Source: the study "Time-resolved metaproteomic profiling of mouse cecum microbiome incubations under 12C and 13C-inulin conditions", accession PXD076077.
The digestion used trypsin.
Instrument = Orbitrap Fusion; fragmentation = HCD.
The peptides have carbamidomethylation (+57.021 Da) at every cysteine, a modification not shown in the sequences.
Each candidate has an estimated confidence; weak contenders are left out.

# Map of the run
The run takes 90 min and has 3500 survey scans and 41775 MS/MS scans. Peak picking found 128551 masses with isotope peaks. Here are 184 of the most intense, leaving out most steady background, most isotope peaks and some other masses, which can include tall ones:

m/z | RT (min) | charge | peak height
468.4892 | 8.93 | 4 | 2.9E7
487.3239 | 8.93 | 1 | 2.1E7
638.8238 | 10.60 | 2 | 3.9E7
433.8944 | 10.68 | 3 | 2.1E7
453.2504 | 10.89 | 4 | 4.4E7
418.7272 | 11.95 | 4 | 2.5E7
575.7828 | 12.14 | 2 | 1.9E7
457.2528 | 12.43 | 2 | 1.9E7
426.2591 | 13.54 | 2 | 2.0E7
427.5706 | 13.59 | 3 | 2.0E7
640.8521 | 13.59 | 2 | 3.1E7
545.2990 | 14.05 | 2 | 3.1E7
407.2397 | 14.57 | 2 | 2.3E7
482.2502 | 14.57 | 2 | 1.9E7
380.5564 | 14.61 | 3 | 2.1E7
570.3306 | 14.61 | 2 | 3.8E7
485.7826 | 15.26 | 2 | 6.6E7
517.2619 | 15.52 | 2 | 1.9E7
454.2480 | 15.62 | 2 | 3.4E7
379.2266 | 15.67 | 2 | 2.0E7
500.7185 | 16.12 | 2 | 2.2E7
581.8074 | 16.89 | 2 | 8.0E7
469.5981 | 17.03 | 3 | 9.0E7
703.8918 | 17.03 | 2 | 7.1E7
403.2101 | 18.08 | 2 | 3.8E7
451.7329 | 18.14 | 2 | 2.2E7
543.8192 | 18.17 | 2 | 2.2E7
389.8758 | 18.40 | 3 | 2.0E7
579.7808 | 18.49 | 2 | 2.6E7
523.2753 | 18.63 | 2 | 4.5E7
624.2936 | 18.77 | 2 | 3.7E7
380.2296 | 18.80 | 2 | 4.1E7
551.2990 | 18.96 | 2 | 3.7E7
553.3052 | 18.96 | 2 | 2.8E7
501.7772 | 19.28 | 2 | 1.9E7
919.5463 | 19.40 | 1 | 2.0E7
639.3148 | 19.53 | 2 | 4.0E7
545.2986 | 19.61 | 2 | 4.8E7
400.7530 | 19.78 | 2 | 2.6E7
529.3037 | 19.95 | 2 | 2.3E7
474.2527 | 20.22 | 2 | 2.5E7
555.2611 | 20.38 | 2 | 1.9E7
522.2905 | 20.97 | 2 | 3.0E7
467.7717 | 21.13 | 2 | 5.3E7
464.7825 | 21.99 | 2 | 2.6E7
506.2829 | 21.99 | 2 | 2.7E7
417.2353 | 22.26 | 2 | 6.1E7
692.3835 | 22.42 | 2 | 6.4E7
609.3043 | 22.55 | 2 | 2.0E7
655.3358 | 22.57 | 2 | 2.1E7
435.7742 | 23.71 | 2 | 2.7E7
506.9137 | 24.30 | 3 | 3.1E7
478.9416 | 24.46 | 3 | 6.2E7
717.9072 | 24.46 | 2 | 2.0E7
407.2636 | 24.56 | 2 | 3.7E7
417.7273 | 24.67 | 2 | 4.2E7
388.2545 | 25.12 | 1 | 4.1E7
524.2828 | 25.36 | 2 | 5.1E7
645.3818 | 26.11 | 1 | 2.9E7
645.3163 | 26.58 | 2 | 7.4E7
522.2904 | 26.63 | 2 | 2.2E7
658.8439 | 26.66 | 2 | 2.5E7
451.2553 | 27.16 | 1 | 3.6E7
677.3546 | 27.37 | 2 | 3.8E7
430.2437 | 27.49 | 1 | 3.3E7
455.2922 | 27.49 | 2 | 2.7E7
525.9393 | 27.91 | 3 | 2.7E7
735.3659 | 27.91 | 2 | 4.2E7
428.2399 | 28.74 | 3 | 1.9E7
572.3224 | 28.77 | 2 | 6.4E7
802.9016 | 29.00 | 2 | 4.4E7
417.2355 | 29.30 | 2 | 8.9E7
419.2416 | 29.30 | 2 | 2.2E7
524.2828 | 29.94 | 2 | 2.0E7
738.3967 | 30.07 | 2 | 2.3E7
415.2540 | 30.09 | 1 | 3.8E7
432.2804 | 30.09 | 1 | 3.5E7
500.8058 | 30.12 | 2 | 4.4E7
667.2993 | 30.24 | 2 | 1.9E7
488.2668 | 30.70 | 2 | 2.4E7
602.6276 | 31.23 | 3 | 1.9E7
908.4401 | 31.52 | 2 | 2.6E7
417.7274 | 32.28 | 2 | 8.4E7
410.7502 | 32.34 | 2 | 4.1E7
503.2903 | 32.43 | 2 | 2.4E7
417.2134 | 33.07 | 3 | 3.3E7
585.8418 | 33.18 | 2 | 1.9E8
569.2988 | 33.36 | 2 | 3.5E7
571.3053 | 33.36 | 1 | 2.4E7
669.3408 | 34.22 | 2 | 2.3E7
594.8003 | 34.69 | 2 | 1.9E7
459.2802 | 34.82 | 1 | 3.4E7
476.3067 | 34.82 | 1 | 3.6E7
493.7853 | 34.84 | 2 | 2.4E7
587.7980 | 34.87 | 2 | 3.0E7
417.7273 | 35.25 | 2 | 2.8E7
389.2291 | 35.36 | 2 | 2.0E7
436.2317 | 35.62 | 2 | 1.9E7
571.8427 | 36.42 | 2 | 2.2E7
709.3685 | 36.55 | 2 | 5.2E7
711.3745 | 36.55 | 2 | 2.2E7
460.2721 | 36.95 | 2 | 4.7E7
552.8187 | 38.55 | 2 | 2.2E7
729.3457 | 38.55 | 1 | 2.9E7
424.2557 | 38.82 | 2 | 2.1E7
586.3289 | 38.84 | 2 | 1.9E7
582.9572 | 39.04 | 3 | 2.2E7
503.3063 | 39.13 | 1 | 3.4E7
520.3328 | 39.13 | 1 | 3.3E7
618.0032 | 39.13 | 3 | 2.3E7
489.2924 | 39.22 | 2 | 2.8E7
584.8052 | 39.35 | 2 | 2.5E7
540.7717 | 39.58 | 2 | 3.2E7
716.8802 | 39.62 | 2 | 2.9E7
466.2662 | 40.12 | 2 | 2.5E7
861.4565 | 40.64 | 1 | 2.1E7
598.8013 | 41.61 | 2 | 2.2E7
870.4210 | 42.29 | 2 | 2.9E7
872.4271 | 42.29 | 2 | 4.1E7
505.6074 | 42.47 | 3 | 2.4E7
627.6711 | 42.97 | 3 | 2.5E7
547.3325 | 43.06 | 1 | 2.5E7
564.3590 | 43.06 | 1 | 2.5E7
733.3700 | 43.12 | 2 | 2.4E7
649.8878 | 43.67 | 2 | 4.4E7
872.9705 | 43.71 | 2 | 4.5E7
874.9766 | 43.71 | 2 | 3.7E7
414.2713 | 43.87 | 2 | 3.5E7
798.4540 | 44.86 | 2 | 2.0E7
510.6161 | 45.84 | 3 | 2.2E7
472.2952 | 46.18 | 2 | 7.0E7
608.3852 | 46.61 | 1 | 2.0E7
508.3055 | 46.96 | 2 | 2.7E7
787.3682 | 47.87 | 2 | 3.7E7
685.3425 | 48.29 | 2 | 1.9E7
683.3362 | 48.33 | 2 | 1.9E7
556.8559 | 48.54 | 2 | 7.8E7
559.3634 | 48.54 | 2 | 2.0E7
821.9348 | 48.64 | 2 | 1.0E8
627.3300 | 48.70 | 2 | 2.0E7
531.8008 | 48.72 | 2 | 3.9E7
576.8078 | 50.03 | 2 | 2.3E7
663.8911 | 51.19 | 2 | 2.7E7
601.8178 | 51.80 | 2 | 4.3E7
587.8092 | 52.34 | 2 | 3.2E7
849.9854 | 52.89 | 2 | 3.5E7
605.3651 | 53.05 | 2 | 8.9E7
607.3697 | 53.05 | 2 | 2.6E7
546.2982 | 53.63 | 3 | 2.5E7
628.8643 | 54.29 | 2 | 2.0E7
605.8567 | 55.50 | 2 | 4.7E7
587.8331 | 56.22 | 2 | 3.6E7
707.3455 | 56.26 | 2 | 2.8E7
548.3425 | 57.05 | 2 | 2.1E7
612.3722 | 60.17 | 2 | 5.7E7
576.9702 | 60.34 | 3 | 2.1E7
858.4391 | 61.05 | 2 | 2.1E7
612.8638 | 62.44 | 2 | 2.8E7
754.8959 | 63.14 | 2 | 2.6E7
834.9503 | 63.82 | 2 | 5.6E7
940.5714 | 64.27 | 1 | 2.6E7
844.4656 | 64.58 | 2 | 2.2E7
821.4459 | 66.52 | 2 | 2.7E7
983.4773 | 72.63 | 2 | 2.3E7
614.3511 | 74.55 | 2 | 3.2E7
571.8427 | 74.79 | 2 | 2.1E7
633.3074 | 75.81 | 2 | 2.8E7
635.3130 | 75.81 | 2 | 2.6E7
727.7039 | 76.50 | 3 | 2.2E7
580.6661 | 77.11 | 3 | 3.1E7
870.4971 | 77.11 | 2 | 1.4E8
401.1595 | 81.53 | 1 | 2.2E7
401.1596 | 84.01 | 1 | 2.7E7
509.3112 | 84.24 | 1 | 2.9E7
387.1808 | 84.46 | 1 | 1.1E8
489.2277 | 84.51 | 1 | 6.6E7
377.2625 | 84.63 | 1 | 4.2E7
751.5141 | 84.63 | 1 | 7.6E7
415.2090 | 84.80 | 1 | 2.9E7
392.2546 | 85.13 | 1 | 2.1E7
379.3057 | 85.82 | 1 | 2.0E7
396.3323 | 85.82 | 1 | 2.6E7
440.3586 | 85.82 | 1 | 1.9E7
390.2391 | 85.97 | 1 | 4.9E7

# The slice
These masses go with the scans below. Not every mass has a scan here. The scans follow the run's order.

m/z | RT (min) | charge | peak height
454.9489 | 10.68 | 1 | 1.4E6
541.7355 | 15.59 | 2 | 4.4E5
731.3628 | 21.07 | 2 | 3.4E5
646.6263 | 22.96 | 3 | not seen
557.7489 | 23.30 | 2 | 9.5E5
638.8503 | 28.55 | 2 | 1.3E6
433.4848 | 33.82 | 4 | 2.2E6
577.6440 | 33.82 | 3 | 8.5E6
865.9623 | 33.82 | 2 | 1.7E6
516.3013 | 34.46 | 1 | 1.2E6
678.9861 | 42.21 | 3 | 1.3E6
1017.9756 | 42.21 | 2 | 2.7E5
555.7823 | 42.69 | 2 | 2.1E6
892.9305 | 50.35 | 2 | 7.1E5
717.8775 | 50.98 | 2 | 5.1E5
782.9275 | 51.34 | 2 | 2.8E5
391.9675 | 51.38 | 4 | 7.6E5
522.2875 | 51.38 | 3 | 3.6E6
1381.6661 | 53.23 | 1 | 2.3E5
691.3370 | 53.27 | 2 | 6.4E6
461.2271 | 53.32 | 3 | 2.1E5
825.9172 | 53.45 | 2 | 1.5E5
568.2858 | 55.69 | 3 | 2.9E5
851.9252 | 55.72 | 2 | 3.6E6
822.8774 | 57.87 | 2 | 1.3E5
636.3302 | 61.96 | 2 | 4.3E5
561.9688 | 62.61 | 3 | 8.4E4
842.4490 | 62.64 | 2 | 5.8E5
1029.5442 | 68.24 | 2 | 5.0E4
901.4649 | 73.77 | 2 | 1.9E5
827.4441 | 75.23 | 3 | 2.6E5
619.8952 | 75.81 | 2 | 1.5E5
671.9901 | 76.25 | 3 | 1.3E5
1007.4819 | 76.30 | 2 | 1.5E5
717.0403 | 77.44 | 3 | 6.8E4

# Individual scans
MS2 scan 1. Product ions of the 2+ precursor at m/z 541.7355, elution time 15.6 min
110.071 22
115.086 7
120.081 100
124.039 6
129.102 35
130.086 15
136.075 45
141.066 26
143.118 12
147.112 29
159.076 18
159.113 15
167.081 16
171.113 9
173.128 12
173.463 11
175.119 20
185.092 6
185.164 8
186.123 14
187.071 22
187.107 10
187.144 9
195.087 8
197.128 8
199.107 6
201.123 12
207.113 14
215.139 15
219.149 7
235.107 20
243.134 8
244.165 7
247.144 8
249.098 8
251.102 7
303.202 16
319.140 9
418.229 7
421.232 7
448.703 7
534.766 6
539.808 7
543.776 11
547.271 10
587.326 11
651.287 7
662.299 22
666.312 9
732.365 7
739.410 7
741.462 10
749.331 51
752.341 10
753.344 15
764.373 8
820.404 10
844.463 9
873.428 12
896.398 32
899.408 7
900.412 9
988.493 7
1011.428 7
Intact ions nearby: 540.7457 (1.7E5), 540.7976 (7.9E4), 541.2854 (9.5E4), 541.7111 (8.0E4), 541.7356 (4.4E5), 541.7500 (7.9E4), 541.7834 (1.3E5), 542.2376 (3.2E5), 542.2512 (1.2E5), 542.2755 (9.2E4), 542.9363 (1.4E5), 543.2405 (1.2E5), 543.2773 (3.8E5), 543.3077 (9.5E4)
Labelled peaks: imm F 120.08, y7 749.33, y1-H2O 129.10, y8 896.40, y1 147.11, b2 187.07, y6 662.30, a2 159.08, y3 303.20, y1-NH3 130.09, y5 547.27, y8++ 448.70, y4 418.23, y9 1011.43
Sequence: ADFSDEDGVK
Confidence in the match: confident
Next best: none

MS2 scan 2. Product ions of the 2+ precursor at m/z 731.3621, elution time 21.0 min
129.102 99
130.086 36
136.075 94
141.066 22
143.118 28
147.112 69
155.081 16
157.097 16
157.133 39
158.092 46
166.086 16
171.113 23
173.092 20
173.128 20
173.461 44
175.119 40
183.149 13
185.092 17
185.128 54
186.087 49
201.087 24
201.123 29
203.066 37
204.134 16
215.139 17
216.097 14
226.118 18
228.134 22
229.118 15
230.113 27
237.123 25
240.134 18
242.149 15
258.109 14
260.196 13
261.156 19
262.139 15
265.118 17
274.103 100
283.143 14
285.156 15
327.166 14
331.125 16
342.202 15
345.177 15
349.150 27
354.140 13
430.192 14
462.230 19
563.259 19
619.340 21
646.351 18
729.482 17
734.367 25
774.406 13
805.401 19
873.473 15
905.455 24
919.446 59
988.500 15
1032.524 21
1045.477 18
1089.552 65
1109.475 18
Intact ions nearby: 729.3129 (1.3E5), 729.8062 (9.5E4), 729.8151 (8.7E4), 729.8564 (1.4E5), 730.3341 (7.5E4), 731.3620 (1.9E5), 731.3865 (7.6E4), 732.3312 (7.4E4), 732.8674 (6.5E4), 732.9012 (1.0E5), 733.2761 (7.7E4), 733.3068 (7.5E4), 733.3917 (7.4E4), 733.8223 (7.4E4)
Labelled peaks: no ion series assigned
Sequence: unassigned

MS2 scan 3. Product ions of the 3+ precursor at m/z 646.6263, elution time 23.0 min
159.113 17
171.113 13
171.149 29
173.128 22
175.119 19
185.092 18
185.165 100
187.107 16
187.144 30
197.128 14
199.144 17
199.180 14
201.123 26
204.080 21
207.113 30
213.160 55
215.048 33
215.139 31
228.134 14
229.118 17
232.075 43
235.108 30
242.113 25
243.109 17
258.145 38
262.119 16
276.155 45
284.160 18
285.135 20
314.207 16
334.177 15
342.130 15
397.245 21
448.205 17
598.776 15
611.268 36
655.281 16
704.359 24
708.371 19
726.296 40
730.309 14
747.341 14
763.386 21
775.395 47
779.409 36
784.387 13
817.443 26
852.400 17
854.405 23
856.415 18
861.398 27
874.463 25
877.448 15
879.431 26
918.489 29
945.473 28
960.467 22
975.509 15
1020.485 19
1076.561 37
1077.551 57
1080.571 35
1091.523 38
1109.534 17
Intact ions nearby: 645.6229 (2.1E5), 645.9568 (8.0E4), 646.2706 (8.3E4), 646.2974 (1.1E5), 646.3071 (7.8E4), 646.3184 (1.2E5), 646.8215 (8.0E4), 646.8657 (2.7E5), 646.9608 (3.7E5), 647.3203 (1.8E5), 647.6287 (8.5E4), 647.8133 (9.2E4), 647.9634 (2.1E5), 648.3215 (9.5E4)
Labelled peaks: y2 276.16, b2 232.08, y6 726.30, y2-H2O 258.15, y5 611.27, a2 204.08, y4 448.21, y15++ 852.40
Sequence: ACTLIAHDNNVDYGDEK with an M+3 precursor
Confidence in the match: fairly confident
Next best: none

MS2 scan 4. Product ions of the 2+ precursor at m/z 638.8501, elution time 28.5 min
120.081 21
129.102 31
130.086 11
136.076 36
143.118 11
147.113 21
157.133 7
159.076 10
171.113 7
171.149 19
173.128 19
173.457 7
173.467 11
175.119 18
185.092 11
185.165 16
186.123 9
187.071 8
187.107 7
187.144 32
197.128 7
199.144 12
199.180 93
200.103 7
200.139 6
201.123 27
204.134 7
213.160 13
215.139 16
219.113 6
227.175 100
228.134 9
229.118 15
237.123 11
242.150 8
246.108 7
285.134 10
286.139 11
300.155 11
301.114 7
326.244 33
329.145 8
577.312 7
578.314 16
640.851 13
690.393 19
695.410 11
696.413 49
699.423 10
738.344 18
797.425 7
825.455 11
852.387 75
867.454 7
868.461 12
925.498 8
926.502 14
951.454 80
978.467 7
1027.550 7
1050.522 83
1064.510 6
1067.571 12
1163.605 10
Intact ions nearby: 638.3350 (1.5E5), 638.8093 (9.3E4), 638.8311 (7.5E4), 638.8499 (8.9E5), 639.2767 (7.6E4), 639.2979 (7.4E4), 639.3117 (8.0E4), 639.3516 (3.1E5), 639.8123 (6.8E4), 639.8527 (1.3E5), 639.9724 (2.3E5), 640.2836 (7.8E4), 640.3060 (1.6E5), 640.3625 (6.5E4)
Labelled peaks: b2 227.18, a2 199.18, y10 1050.52, y9 951.45, y8 852.39, b3 326.24, y1-H2O 129.10, internal SL 201.12, y1 147.11, internal SL-CO 173.13, internal VV-CO 171.15, y7 738.34, internal LV-CO 185.17, y6 578.31, internal LV 213.16, internal VV 199.14, y1-NH3 130.09, y11 1163.61
Sequence: ILVVNCGSSSLK
Confidence in the match: confident
Next best: none

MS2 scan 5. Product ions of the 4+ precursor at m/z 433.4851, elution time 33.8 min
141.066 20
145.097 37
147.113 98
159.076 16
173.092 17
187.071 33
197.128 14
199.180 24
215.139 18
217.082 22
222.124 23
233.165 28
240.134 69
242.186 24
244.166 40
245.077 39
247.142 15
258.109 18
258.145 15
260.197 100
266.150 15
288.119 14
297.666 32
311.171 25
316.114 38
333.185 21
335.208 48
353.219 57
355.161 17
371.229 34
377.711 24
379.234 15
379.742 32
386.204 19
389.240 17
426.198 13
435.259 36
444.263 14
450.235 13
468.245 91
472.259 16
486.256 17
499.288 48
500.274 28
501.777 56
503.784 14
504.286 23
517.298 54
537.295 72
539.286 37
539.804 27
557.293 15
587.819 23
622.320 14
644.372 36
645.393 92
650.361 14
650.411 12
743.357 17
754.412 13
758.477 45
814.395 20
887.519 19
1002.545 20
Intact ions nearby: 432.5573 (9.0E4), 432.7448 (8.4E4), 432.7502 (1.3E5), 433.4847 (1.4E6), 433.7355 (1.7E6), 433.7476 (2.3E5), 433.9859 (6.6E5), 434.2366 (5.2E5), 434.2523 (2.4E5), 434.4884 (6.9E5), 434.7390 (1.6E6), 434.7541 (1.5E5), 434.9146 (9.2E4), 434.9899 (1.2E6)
Labelled peaks: y2 260.20, y1 147.11, y5 645.39, b4-H2O 468.25, y9++ 537.30, b2-H2O 240.13, b3-H2O 353.22, y8++ 501.78, y4 517.30, y4-H2O 499.29, y6 758.48, internal DE 245.08, internal ADE 316.11, internal AT-CO 145.10, b5-H2O 539.29, y7-H2O++ 435.26, b3 371.23, internal DA 187.07, y6++ 379.74, y4-NH3 500.27, y2-H2O 242.19, y10++ 587.82, internal DE-CO 217.08, y8 1002.55, internal KQE 386.20, y7 887.52, internal QE 258.11, b4 486.26, internal AT 173.09, y3 389.24, internal DA-CO 159.08, b5 557.29, b2 258.15, internal DAT 288.12, y7++ 444.26
Sequence: EKLDATADEIKQEIK
Confidence in the match: confident
Next best: none

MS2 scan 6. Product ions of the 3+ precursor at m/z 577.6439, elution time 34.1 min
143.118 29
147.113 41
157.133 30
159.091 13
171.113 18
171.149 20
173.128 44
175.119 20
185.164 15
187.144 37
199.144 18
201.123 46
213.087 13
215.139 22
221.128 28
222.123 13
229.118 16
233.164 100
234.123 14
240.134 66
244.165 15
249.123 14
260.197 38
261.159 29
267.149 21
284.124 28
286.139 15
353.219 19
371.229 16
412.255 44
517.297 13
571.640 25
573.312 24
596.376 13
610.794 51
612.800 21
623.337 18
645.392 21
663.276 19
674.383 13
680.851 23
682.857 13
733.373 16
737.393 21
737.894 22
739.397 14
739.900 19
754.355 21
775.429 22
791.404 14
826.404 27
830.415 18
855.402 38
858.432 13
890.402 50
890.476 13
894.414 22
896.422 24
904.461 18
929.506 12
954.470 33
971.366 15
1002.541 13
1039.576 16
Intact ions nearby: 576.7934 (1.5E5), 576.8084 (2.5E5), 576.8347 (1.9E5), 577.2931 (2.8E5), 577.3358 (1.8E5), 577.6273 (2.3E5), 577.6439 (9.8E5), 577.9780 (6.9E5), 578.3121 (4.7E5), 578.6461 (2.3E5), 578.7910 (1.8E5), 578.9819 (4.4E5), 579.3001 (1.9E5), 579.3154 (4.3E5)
Same neutral mass as scan 5, in a different charge state and at about the same time. The peaks in common include scan 5's b3, y1, y2, y4, y5 and y8.
Labelled peaks: b2-H2O 240.13, y1 147.11, y2 260.20, precursor-H2O+++ 571.64, y12++ 680.85, y13++ iso1 737.89, y5 645.39, y13++ 737.39, b3-H2O 353.22, y11++ 623.34, b3 371.23, y8 1002.54, y4 517.30
Sequence: EKLDATADEIKQEIK
Confidence in the match: confident
Next best: none

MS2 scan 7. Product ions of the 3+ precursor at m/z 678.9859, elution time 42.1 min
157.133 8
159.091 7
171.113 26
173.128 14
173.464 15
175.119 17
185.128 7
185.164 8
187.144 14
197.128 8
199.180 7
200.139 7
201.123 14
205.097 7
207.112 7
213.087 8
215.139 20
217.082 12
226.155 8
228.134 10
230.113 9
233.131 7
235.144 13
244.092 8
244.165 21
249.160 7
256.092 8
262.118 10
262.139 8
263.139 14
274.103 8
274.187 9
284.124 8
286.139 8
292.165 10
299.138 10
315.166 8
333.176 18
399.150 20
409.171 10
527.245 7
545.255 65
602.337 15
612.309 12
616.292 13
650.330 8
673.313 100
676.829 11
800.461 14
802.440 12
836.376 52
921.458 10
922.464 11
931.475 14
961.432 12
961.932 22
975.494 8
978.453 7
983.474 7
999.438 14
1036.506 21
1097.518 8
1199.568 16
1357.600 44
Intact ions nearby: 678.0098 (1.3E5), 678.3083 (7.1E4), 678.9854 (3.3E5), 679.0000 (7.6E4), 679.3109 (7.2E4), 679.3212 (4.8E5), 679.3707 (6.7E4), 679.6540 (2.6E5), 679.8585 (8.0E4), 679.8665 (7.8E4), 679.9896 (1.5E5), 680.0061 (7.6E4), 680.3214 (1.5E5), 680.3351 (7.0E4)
Labelled peaks: y7 673.31, y5 545.26, y8 836.38, y12 1357.60, b2 171.11, y17++ iso1 961.93, b9 1036.51, a3 244.17, internal PDAD 399.15, y3 333.18, b10 1199.57, y9 999.44, y6 616.29, y17++ 961.43, internal TD 217.08, b8 922.46, internal FN 262.12, internal YK 292.17, internal PD 213.09, y3-H2O 315.17, y2 262.14, internal KP 226.16, internal GTD-H2O 256.09, internal APD 284.12, internal GTD 274.10, y5-H2O 527.25
Sequence: LGTDYKPFNYYGAPDADK
Confidence in the match: confident
Next best: none

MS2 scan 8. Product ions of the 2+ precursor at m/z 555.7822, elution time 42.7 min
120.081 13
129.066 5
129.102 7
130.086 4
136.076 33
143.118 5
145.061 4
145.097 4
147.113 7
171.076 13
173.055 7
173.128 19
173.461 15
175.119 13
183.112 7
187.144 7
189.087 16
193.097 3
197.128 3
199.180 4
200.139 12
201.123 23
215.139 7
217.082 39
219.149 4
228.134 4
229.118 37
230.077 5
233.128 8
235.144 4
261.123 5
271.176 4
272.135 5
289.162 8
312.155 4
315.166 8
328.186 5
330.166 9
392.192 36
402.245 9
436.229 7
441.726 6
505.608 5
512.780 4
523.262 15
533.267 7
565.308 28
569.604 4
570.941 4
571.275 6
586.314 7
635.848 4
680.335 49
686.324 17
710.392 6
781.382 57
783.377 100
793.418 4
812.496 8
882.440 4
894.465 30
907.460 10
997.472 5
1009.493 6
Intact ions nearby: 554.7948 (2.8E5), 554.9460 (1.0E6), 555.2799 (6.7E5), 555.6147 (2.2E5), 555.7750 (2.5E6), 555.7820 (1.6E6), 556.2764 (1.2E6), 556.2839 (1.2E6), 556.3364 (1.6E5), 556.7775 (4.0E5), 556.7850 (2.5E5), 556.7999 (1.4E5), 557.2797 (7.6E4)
Labelled peaks: y6 783.38, b2 229.12, y6++ 392.19, imm Y 136.08, a2 201.12, y5 686.32, y4 523.26, imm F 120.08, y1 175.12, y2 289.16, internal PY-CO 233.13, y3 436.23, y7++ 441.73, b5-NH3 571.28, y2-NH3 272.14, b3 328.19, internal PY 261.12, y8 997.47, internal N[Deamidated]VP 312.16, y7 882.44, internal VP 197.13
Sequence: LN[Deamidated]VPYSFNR
Confidence in the match: confident
Next best: none

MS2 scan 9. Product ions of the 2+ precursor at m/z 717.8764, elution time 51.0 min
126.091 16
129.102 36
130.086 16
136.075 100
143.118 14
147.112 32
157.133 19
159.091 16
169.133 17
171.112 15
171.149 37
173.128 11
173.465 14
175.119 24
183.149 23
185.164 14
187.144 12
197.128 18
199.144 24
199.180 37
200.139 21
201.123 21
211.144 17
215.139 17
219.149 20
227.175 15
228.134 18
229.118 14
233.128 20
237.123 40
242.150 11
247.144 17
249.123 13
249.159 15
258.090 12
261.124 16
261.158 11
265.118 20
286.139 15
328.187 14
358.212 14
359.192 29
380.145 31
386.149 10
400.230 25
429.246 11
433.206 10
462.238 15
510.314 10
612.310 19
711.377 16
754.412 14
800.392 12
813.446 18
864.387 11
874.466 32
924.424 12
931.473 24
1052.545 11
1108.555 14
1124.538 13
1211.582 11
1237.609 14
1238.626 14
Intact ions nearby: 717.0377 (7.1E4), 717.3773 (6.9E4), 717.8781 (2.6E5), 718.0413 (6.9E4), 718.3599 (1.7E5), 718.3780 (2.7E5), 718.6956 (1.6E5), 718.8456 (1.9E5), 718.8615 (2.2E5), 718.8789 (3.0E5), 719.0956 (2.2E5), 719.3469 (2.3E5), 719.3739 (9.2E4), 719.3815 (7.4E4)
Labelled peaks: y1 175.12, b2 197.13, b7 813.45, a2 169.13, y9 1124.54, y7-CH4SO 800.39, y7 864.39
Sequence: VPLFINEGEM[Oxidation]IR with an M+1 precursor
Confidence in the match: tentative
Next best: none

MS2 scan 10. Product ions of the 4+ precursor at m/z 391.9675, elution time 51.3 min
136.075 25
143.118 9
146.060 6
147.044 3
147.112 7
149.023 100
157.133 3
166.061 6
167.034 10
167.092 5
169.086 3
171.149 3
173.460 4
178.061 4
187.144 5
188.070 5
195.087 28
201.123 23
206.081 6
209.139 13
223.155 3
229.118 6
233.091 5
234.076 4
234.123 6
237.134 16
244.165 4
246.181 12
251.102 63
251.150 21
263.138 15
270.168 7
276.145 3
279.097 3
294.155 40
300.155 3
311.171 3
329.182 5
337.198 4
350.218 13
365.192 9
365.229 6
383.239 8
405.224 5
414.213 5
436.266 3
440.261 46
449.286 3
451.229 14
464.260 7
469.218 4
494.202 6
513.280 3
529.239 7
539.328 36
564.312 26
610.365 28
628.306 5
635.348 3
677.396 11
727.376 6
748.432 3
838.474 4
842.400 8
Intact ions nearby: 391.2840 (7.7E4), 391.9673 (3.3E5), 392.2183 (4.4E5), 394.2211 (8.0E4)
Labelled peaks: a2 251.10, y4 440.26, internal VGH 294.16, y5 539.33, y6 610.37, imm Y 136.08, internal HVVD 451.23, internal IHV 350.22, y2 246.18, internal AVGH 365.19, y3 383.24, b7 842.40, b4 529.24, y1 147.11, y5++ 270.17, b6 727.38, y3-H2O 365.23, internal YIH 414.21, b5 628.31, y8 838.47, internal IHVV 449.29, internal YIHV 513.28, internal DLA 300.16, b2 279.10
Sequence: DYIHVVDLAVGHVK
Confidence in the match: confident
Next best: none

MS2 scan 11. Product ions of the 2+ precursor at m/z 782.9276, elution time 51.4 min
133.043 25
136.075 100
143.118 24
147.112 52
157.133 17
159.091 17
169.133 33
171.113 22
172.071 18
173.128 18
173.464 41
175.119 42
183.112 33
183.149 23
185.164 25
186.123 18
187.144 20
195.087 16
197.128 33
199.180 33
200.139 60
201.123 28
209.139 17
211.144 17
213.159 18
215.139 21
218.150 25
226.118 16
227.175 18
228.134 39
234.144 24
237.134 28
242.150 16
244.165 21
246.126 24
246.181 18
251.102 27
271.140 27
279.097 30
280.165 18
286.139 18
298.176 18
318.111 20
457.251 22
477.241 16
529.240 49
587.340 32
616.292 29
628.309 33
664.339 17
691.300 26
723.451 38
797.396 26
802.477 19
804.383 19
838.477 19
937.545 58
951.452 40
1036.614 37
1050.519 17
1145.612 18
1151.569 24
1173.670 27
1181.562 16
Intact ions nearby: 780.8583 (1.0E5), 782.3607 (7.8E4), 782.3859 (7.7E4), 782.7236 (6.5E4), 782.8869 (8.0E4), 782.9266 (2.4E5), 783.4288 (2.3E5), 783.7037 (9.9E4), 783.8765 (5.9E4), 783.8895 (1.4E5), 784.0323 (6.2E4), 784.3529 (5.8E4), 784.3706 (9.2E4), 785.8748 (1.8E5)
Same neutral mass as scan 10, at another charge and at about the same time. Recurring here: that scan's b2, b4, b5, y1, y2 and y8.
Labelled peaks: imm Y 136.08, y9 937.55, y1 147.11, b4 529.24, internal AVG 228.13, y7 723.45, y10 1036.61, b5 628.31, y11++ 587.34, b2 279.10, a2 251.10, y11 1173.67, y8 838.48, y2 246.18
Sequence: DYIHVVDLAVGHVK
Confidence in the match: confident
Next best: none

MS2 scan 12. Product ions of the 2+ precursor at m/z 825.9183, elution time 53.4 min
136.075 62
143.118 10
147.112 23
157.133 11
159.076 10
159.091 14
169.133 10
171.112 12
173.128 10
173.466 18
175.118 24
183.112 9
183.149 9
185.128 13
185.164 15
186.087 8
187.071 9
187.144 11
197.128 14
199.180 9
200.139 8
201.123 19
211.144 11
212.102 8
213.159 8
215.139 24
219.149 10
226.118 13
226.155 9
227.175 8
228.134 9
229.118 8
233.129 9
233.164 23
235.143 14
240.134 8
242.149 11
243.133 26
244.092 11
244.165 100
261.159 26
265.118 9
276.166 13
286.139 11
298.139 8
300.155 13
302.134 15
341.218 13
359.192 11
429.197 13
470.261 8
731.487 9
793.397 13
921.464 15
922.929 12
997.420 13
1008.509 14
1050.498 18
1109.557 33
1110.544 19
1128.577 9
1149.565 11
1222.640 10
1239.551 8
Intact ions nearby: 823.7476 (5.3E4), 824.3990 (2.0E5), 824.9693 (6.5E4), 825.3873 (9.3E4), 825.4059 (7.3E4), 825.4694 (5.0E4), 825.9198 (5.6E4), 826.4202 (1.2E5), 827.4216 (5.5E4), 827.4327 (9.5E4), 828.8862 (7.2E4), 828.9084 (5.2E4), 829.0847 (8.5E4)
Labelled peaks: imm Y 136.08, y9 1109.56, y1 175.12, y8 1008.51, b3 300.16, b4 429.20, y10 1222.64, a2 159.08, b2 187.07
Sequence: GEIEITSINNEYLR
Confidence in the match: fairly confident
Next best: none

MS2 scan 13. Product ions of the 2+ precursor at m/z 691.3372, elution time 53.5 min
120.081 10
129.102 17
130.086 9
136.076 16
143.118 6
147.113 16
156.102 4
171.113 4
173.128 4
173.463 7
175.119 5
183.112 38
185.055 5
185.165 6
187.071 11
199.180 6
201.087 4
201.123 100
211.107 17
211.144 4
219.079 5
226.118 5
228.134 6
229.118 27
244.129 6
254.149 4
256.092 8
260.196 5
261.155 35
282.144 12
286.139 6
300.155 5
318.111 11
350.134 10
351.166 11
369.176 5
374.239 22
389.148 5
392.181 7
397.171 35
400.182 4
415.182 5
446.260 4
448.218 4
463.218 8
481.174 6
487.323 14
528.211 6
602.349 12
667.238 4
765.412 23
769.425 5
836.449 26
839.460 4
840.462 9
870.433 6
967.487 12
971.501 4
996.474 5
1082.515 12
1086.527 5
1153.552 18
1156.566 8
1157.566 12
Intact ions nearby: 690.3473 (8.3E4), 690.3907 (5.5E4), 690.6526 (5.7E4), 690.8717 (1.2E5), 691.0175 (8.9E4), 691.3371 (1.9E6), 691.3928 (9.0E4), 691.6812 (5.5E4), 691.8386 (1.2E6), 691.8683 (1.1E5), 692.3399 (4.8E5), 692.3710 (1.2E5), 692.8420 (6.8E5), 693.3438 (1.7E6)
Labelled peaks: a2 201.12, y2 261.16, b4-H2O 397.17, b2 229.12, y7 836.45, y6 765.41, y3 374.24, y10 1153.55, b2-H2O 211.11, y1-H2O 129.10, imm Y 136.08, y1 147.11, y4 487.32, y8 967.49, b3-H2O 282.14, y5 602.35, y9 1082.52, internal ADM 318.11, internal AD 187.07, internal AYD 350.13, y1-NH3 130.09, internal AYDI 463.22, internal YDI 392.18, y2-NH3 244.13, b5-H2O 528.21, internal VA-CO 143.12, internal DMAY 481.17, internal IN 228.13, internal VAD 286.14, internal ADMA 389.15, b3 300.16, b4 415.18, internal VA 171.11
Sequence: EVADMAYDIINK
Confidence in the match: confident
Next best: none

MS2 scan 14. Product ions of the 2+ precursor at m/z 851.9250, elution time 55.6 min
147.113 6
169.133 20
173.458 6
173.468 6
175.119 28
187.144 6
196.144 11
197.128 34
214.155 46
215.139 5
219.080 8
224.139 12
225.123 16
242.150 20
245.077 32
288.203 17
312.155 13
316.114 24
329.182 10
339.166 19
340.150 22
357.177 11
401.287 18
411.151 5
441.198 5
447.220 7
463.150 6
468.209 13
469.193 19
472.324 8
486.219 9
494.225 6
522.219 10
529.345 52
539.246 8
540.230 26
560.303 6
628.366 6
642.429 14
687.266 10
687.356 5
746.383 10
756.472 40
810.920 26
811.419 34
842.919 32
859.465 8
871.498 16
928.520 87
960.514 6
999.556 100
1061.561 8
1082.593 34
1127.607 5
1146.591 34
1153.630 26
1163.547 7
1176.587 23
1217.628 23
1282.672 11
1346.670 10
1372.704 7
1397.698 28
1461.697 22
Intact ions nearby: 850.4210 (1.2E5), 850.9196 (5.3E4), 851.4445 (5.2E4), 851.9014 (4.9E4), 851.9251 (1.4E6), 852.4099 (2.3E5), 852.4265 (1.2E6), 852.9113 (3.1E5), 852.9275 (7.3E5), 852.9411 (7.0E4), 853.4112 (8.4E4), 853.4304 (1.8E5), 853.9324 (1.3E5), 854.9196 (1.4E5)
Labelled peaks: y10 999.56, y9 928.52, y5 529.35, a2 214.16, y7 756.47, y11-CH4SO 1082.59, y11 1146.59, internal DE 245.08, precursor-H2O++ 842.92, y1 175.12, y14-CH4SO 1397.70, y12-CH4SO 1153.63, b5-NH3 540.23, internal DEA 316.11, y12 1217.63, b3-NH3 340.15, y14 1461.70, b2 242.15, b4-NH3 469.19, b3-H2O 339.17, y3 401.29, y2 288.20, b2-NH3 225.12, y8 871.50, y6 642.43, b4-H2O 468.21, b2-H2O 224.14, y13-CH4SO 1282.67, b3 357.18, b6-NH3 687.27, y13 1346.67, a3 329.18, b4 486.22, y4 472.32, b5-H2O 539.25, internal AM[Oxidation] 219.08, internal DEAM[Oxidation] 463.15
Sequence: QLDEAM[Oxidation]AGDNIGALLR
Confidence in the match: confident
Next best: none

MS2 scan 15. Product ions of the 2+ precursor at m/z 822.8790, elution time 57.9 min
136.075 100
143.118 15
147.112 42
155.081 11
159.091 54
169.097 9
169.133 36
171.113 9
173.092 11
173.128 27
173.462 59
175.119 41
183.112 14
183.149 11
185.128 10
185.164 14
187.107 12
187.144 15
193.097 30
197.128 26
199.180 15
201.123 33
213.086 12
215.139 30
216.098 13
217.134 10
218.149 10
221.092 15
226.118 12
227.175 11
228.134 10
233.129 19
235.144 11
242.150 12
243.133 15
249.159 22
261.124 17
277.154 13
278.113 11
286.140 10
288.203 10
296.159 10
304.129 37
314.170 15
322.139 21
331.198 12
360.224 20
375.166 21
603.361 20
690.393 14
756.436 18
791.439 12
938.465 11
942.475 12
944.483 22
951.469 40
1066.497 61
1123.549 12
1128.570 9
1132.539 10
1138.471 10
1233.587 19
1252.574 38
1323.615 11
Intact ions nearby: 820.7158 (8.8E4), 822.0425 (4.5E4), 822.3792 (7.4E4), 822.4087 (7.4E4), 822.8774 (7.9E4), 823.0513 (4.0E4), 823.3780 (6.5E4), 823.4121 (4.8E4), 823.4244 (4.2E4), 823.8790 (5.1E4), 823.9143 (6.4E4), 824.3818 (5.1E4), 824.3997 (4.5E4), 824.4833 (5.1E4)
Labelled peaks: imm Y 136.08, y9 1066.50, imm W 159.09, y1 175.12, y8 951.47, y10 1252.57, b3-H2O 304.13, a2 193.10, b4-H2O 375.17, b3 322.14, y5 603.36, b2 221.09, y6 690.39, y7 791.44, y11 1323.62, internal TA 173.09, internal TA-H2O 155.08, y2 288.20, internal TSP 286.14, internal PA 169.10
Sequence: GYTAWDCTSPAFLR
Confidence in the match: confident
Next best: none

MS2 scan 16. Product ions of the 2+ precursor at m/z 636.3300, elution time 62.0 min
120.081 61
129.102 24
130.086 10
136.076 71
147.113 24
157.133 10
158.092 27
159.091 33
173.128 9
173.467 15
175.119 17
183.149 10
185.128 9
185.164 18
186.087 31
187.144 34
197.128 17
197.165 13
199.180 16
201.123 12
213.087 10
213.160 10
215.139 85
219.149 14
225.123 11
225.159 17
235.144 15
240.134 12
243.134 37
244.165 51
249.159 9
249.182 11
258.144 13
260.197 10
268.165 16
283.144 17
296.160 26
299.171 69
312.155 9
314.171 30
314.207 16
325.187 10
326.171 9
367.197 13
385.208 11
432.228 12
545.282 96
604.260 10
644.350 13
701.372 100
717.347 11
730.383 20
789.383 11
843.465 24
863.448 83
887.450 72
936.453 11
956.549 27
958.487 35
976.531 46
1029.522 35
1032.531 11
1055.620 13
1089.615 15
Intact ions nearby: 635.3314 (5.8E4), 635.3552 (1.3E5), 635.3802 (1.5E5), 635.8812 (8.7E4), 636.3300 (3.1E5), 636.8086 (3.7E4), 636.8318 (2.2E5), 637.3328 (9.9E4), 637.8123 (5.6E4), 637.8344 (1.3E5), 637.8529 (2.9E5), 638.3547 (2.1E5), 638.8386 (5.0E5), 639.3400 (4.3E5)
Labelled peaks: y6 701.37, y4 545.28, a2 215.14, y7 887.45, b2 243.13, y9 1029.52, y8 958.49, imm W 159.09, b3 314.17, y1-NH3 158.09, b3-H2O 296.16, y1 175.12, b4-H2O 367.20, y5 644.35, b2-H2O 225.12, b4 385.21
Sequence: ELAAWGVPWSR
Confidence in the match: confident
Next best: none

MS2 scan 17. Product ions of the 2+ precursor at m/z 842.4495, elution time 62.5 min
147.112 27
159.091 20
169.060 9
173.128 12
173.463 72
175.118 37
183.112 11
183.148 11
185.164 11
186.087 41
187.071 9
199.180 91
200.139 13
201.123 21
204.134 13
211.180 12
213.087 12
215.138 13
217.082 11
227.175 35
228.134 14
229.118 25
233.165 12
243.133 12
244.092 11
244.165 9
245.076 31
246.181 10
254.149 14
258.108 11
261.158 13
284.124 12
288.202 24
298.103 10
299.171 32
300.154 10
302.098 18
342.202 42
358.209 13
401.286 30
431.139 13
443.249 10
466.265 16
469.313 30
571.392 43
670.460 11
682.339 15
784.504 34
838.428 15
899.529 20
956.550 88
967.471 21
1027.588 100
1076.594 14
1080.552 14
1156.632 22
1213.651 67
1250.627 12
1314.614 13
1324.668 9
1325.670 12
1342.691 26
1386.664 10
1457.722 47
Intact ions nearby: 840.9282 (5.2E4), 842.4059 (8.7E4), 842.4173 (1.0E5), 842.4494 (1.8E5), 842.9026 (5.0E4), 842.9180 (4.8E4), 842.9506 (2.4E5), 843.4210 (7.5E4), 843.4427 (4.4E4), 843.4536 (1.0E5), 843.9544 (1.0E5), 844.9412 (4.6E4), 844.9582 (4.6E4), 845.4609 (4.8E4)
Labelled peaks: y10 1027.59, a2 199.18, y9 956.55, y14 1457.72, y5 571.39, b3 342.20, y1 175.12, b2 227.18, y7 784.50, y3 401.29, y13 1342.69, internal LD 229.12, y2 288.20, y11 1156.63, internal LD-CO 201.12, y8 899.53, internal DDA 302.10, internal DDAE 431.14, y13-NH3 1325.67, internal AGD 244.09, internal EAG 258.11, y6 670.46, internal DA 187.07
Sequence: ILDDAEAGDNVGILLR
Confidence in the match: confident
Next best: none
Probably mixed in: ANLASM[Oxidation]IEGVTDGYVK, charge 2, m/z 842.42; its peaks: y1 147.11, b2 186.09, y2 246.18, b3 299.17, y4 466.27, y6 682.34, y8 838.43, y9 967.47, y10 1080.55, y12 1314.61

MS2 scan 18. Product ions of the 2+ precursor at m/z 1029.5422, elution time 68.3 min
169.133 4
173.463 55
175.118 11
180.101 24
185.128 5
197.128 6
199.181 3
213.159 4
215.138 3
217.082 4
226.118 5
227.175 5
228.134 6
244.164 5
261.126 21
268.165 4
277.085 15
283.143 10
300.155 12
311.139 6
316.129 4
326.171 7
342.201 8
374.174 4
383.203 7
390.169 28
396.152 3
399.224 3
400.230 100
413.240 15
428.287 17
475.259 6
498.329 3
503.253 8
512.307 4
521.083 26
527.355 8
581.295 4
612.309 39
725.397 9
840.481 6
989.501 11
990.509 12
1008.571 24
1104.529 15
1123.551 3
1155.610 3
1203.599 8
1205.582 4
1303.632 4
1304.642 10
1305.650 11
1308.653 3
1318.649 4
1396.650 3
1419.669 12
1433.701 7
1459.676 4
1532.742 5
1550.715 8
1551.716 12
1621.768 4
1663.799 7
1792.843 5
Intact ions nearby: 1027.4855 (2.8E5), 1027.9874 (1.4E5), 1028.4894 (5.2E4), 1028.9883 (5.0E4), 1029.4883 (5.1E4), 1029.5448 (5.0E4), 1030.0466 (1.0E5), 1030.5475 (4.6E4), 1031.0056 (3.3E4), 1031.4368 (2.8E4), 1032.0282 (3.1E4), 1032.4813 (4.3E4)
Labelled peaks: y10 1008.57, y4 428.29, b4 413.24, y5 527.36, b3 342.20, y13 1433.70, y8 840.48, b2 227.18, y11 1155.61, a2 199.18
Sequence: LLDAIVDYM[Oxidation]PAPTDVPAIK
Confidence in the match: fairly confident
Next best: none

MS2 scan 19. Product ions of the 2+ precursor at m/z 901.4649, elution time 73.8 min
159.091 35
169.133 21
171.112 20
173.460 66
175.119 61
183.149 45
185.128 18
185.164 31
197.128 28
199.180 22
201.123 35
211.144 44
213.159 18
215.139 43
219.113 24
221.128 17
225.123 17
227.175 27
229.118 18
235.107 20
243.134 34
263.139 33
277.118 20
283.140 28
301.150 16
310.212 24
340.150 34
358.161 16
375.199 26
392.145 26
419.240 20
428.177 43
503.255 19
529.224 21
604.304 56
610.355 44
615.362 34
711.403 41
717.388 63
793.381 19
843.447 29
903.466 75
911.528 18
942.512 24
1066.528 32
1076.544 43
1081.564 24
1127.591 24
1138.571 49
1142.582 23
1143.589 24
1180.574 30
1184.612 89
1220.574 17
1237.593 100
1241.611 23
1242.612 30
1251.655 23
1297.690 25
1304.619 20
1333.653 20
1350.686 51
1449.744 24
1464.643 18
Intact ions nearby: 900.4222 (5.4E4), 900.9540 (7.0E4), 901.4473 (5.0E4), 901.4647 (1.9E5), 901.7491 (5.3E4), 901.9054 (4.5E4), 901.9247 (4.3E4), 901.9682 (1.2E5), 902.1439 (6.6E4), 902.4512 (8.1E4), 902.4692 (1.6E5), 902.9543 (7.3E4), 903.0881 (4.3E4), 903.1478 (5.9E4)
Labelled peaks: y11 1184.61, a2 215.14, b3-H2O 340.15, b2 243.13, y5 615.36, y2 263.14, y7 843.45, y12 1297.69, y8 942.51, y10 1127.59, y3 419.24, b2-H2O 225.12, b3 358.16
Sequence: EIDFLGNAVNNPVRPF
Confidence in the match: confident
Next best: none

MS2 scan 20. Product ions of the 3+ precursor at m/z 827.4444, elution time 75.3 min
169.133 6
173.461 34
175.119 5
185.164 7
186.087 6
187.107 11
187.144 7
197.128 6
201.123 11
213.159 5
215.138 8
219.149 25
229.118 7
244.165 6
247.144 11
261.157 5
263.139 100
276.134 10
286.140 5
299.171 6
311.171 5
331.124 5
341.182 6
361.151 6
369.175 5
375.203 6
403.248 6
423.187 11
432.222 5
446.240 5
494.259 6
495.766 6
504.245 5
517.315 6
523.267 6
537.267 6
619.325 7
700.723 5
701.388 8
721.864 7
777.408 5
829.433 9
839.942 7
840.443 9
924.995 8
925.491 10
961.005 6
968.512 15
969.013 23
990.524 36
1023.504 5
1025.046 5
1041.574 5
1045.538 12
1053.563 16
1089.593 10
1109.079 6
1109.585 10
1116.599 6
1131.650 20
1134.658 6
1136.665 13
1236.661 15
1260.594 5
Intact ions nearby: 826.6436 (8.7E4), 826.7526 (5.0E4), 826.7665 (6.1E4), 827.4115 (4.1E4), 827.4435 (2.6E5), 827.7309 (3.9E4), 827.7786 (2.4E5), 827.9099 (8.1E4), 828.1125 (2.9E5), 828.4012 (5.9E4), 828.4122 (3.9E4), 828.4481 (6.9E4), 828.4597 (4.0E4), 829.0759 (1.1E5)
Labelled peaks: y8 990.52, a2 219.15, y17++ iso1 969.01, y19++ 1053.56, y17++ 968.51, y10 1236.66, b2 247.14, y20-NH3++ iso1 1109.59, y16++ iso1 925.49, y9 1089.59, y14++ iso1 840.44, y16++ 925.00, y14++ 839.94, y20-NH3++ 1109.08, internal QGL 299.17, y8++ 495.77, internal PDK 341.18, b3 375.20, y4 537.27, b4 432.22, internal LEFN 504.25, internal FQGL 446.24, y2 261.16, y18++ 1025.05
Sequence: VFQGLSGLTNNLFVPDKLEFNK
Confidence in the match: confident
Next best: none

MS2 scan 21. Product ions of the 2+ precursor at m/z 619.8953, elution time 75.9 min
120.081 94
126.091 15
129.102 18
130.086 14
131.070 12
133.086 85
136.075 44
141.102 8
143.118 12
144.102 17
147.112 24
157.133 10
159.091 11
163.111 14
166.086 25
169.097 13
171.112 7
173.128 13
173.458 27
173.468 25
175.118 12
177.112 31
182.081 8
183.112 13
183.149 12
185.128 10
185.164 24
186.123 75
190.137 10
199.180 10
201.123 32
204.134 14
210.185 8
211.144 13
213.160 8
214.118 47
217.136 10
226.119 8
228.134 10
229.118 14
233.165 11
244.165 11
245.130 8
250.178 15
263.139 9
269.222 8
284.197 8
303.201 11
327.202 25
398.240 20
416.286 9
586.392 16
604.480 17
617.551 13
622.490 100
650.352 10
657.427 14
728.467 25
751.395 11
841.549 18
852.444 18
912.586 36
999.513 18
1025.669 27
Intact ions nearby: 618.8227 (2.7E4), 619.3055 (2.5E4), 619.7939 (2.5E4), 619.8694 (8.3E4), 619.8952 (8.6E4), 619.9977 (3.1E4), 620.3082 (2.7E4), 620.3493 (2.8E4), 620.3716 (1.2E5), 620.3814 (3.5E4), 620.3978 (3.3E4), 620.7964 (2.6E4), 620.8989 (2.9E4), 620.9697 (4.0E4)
Labelled peaks: a2 186.12, b2 214.12, y10 912.59, y11 1025.67, b3 327.20, y8 728.47, y1 147.11, b4 398.24, y9 841.55, y1-H2O 129.10, y6 586.39, y7 657.43, y2 204.13, y1-NH3 130.09, y3 303.20, y4 416.29, internal VIA 284.20
Sequence: NVIAIAAGILVGK
Confidence in the match: confident
Next best: none

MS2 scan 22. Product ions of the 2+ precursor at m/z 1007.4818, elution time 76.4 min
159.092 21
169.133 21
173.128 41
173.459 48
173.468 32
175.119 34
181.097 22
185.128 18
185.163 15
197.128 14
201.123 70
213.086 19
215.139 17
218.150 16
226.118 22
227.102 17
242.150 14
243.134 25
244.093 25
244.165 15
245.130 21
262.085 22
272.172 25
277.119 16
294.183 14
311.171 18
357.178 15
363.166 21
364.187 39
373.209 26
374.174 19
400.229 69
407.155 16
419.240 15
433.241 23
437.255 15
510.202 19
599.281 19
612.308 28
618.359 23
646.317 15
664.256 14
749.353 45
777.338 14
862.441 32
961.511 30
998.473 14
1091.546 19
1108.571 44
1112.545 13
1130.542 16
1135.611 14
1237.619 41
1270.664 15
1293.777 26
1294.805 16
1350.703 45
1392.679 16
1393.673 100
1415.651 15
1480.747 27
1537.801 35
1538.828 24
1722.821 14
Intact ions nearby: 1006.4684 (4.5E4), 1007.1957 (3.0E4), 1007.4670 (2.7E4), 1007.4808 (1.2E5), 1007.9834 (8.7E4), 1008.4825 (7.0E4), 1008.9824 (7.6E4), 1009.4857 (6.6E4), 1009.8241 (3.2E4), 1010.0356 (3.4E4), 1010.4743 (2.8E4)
Labelled peaks: y6 749.35, y11 1350.70, y9 1108.57, y10 1237.62, y1 175.12, y7 862.44, y8 961.51, y2 272.17, y9-NH3 1091.55, b3 407.16, b5 664.26, y14 1722.82, b6 777.34, precursor-H2O++ 998.47
Sequence: YQDQEIEFVISEFNPR
Confidence in the match: confident
Next best: none

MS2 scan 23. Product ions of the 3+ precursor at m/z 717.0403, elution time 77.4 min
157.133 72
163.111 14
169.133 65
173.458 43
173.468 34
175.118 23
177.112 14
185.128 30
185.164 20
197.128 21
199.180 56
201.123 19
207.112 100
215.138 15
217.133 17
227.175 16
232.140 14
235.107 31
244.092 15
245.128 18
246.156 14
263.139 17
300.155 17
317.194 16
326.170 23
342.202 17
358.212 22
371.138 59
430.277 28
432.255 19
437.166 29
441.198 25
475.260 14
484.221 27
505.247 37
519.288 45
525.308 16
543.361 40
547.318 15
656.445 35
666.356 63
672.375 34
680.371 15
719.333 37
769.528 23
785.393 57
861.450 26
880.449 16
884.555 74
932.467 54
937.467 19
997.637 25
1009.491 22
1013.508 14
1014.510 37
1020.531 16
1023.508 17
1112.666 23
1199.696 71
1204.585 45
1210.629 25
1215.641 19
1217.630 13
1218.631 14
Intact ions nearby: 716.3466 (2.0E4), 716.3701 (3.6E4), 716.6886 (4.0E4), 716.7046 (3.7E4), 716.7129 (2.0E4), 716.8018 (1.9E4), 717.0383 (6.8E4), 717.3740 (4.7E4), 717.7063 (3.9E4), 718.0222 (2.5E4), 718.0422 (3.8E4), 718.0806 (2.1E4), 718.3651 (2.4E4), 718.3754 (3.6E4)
Labelled peaks: no ion series assigned
Sequence: unknown

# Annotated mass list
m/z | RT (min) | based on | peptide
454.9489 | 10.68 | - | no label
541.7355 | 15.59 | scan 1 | ADFSDEDGVK
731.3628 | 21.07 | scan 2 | no label
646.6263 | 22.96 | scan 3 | ACTLIAHDNNVDYGDEK with an M+3 precursor
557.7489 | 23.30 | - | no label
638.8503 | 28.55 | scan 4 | ILVVNCGSSSLK
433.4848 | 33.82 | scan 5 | EKLDATADEIKQEIK
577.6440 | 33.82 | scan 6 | EKLDATADEIKQEIK
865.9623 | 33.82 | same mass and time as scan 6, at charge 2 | EKLDATADEIKQEIK
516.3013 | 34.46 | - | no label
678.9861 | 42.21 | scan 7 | LGTDYKPFNYYGAPDADK
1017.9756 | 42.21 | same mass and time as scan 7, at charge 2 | LGTDYKPFNYYGAPDADK
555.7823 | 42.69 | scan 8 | LN[Deamidated]VPYSFNR
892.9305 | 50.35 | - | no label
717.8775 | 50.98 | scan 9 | VPLFINEGEM[Oxidation]IR with an M+1 precursor (uncertain)
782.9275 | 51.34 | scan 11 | DYIHVVDLAVGHVK
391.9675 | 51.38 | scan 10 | DYIHVVDLAVGHVK
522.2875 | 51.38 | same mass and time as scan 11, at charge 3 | DYIHVVDLAVGHVK
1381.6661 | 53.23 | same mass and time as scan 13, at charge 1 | EVADMAYDIINK
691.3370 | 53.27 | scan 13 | EVADMAYDIINK
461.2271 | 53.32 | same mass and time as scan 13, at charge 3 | EVADMAYDIINK
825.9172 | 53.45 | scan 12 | GEIEITSINNEYLR
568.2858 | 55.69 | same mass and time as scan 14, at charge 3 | QLDEAM[Oxidation]AGDNIGALLR
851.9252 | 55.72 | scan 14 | QLDEAM[Oxidation]AGDNIGALLR
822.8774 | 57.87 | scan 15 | GYTAWDCTSPAFLR
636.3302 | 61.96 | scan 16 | ELAAWGVPWSR
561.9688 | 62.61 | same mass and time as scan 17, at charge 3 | ILDDAEAGDNVGILLR
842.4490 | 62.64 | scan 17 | ILDDAEAGDNVGILLR
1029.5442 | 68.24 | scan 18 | LLDAIVDYM[Oxidation]PAPTDVPAIK
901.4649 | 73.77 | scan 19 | EIDFLGNAVNNPVRPF
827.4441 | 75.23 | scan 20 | VFQGLSGLTNNLFVPDKLEFNK
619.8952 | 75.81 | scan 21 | NVIAIAAGILVGK
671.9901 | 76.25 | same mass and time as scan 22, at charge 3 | YQDQEIEFVISEFNPR
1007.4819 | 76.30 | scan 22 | YQDQEIEFVISEFNPR
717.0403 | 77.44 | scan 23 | no label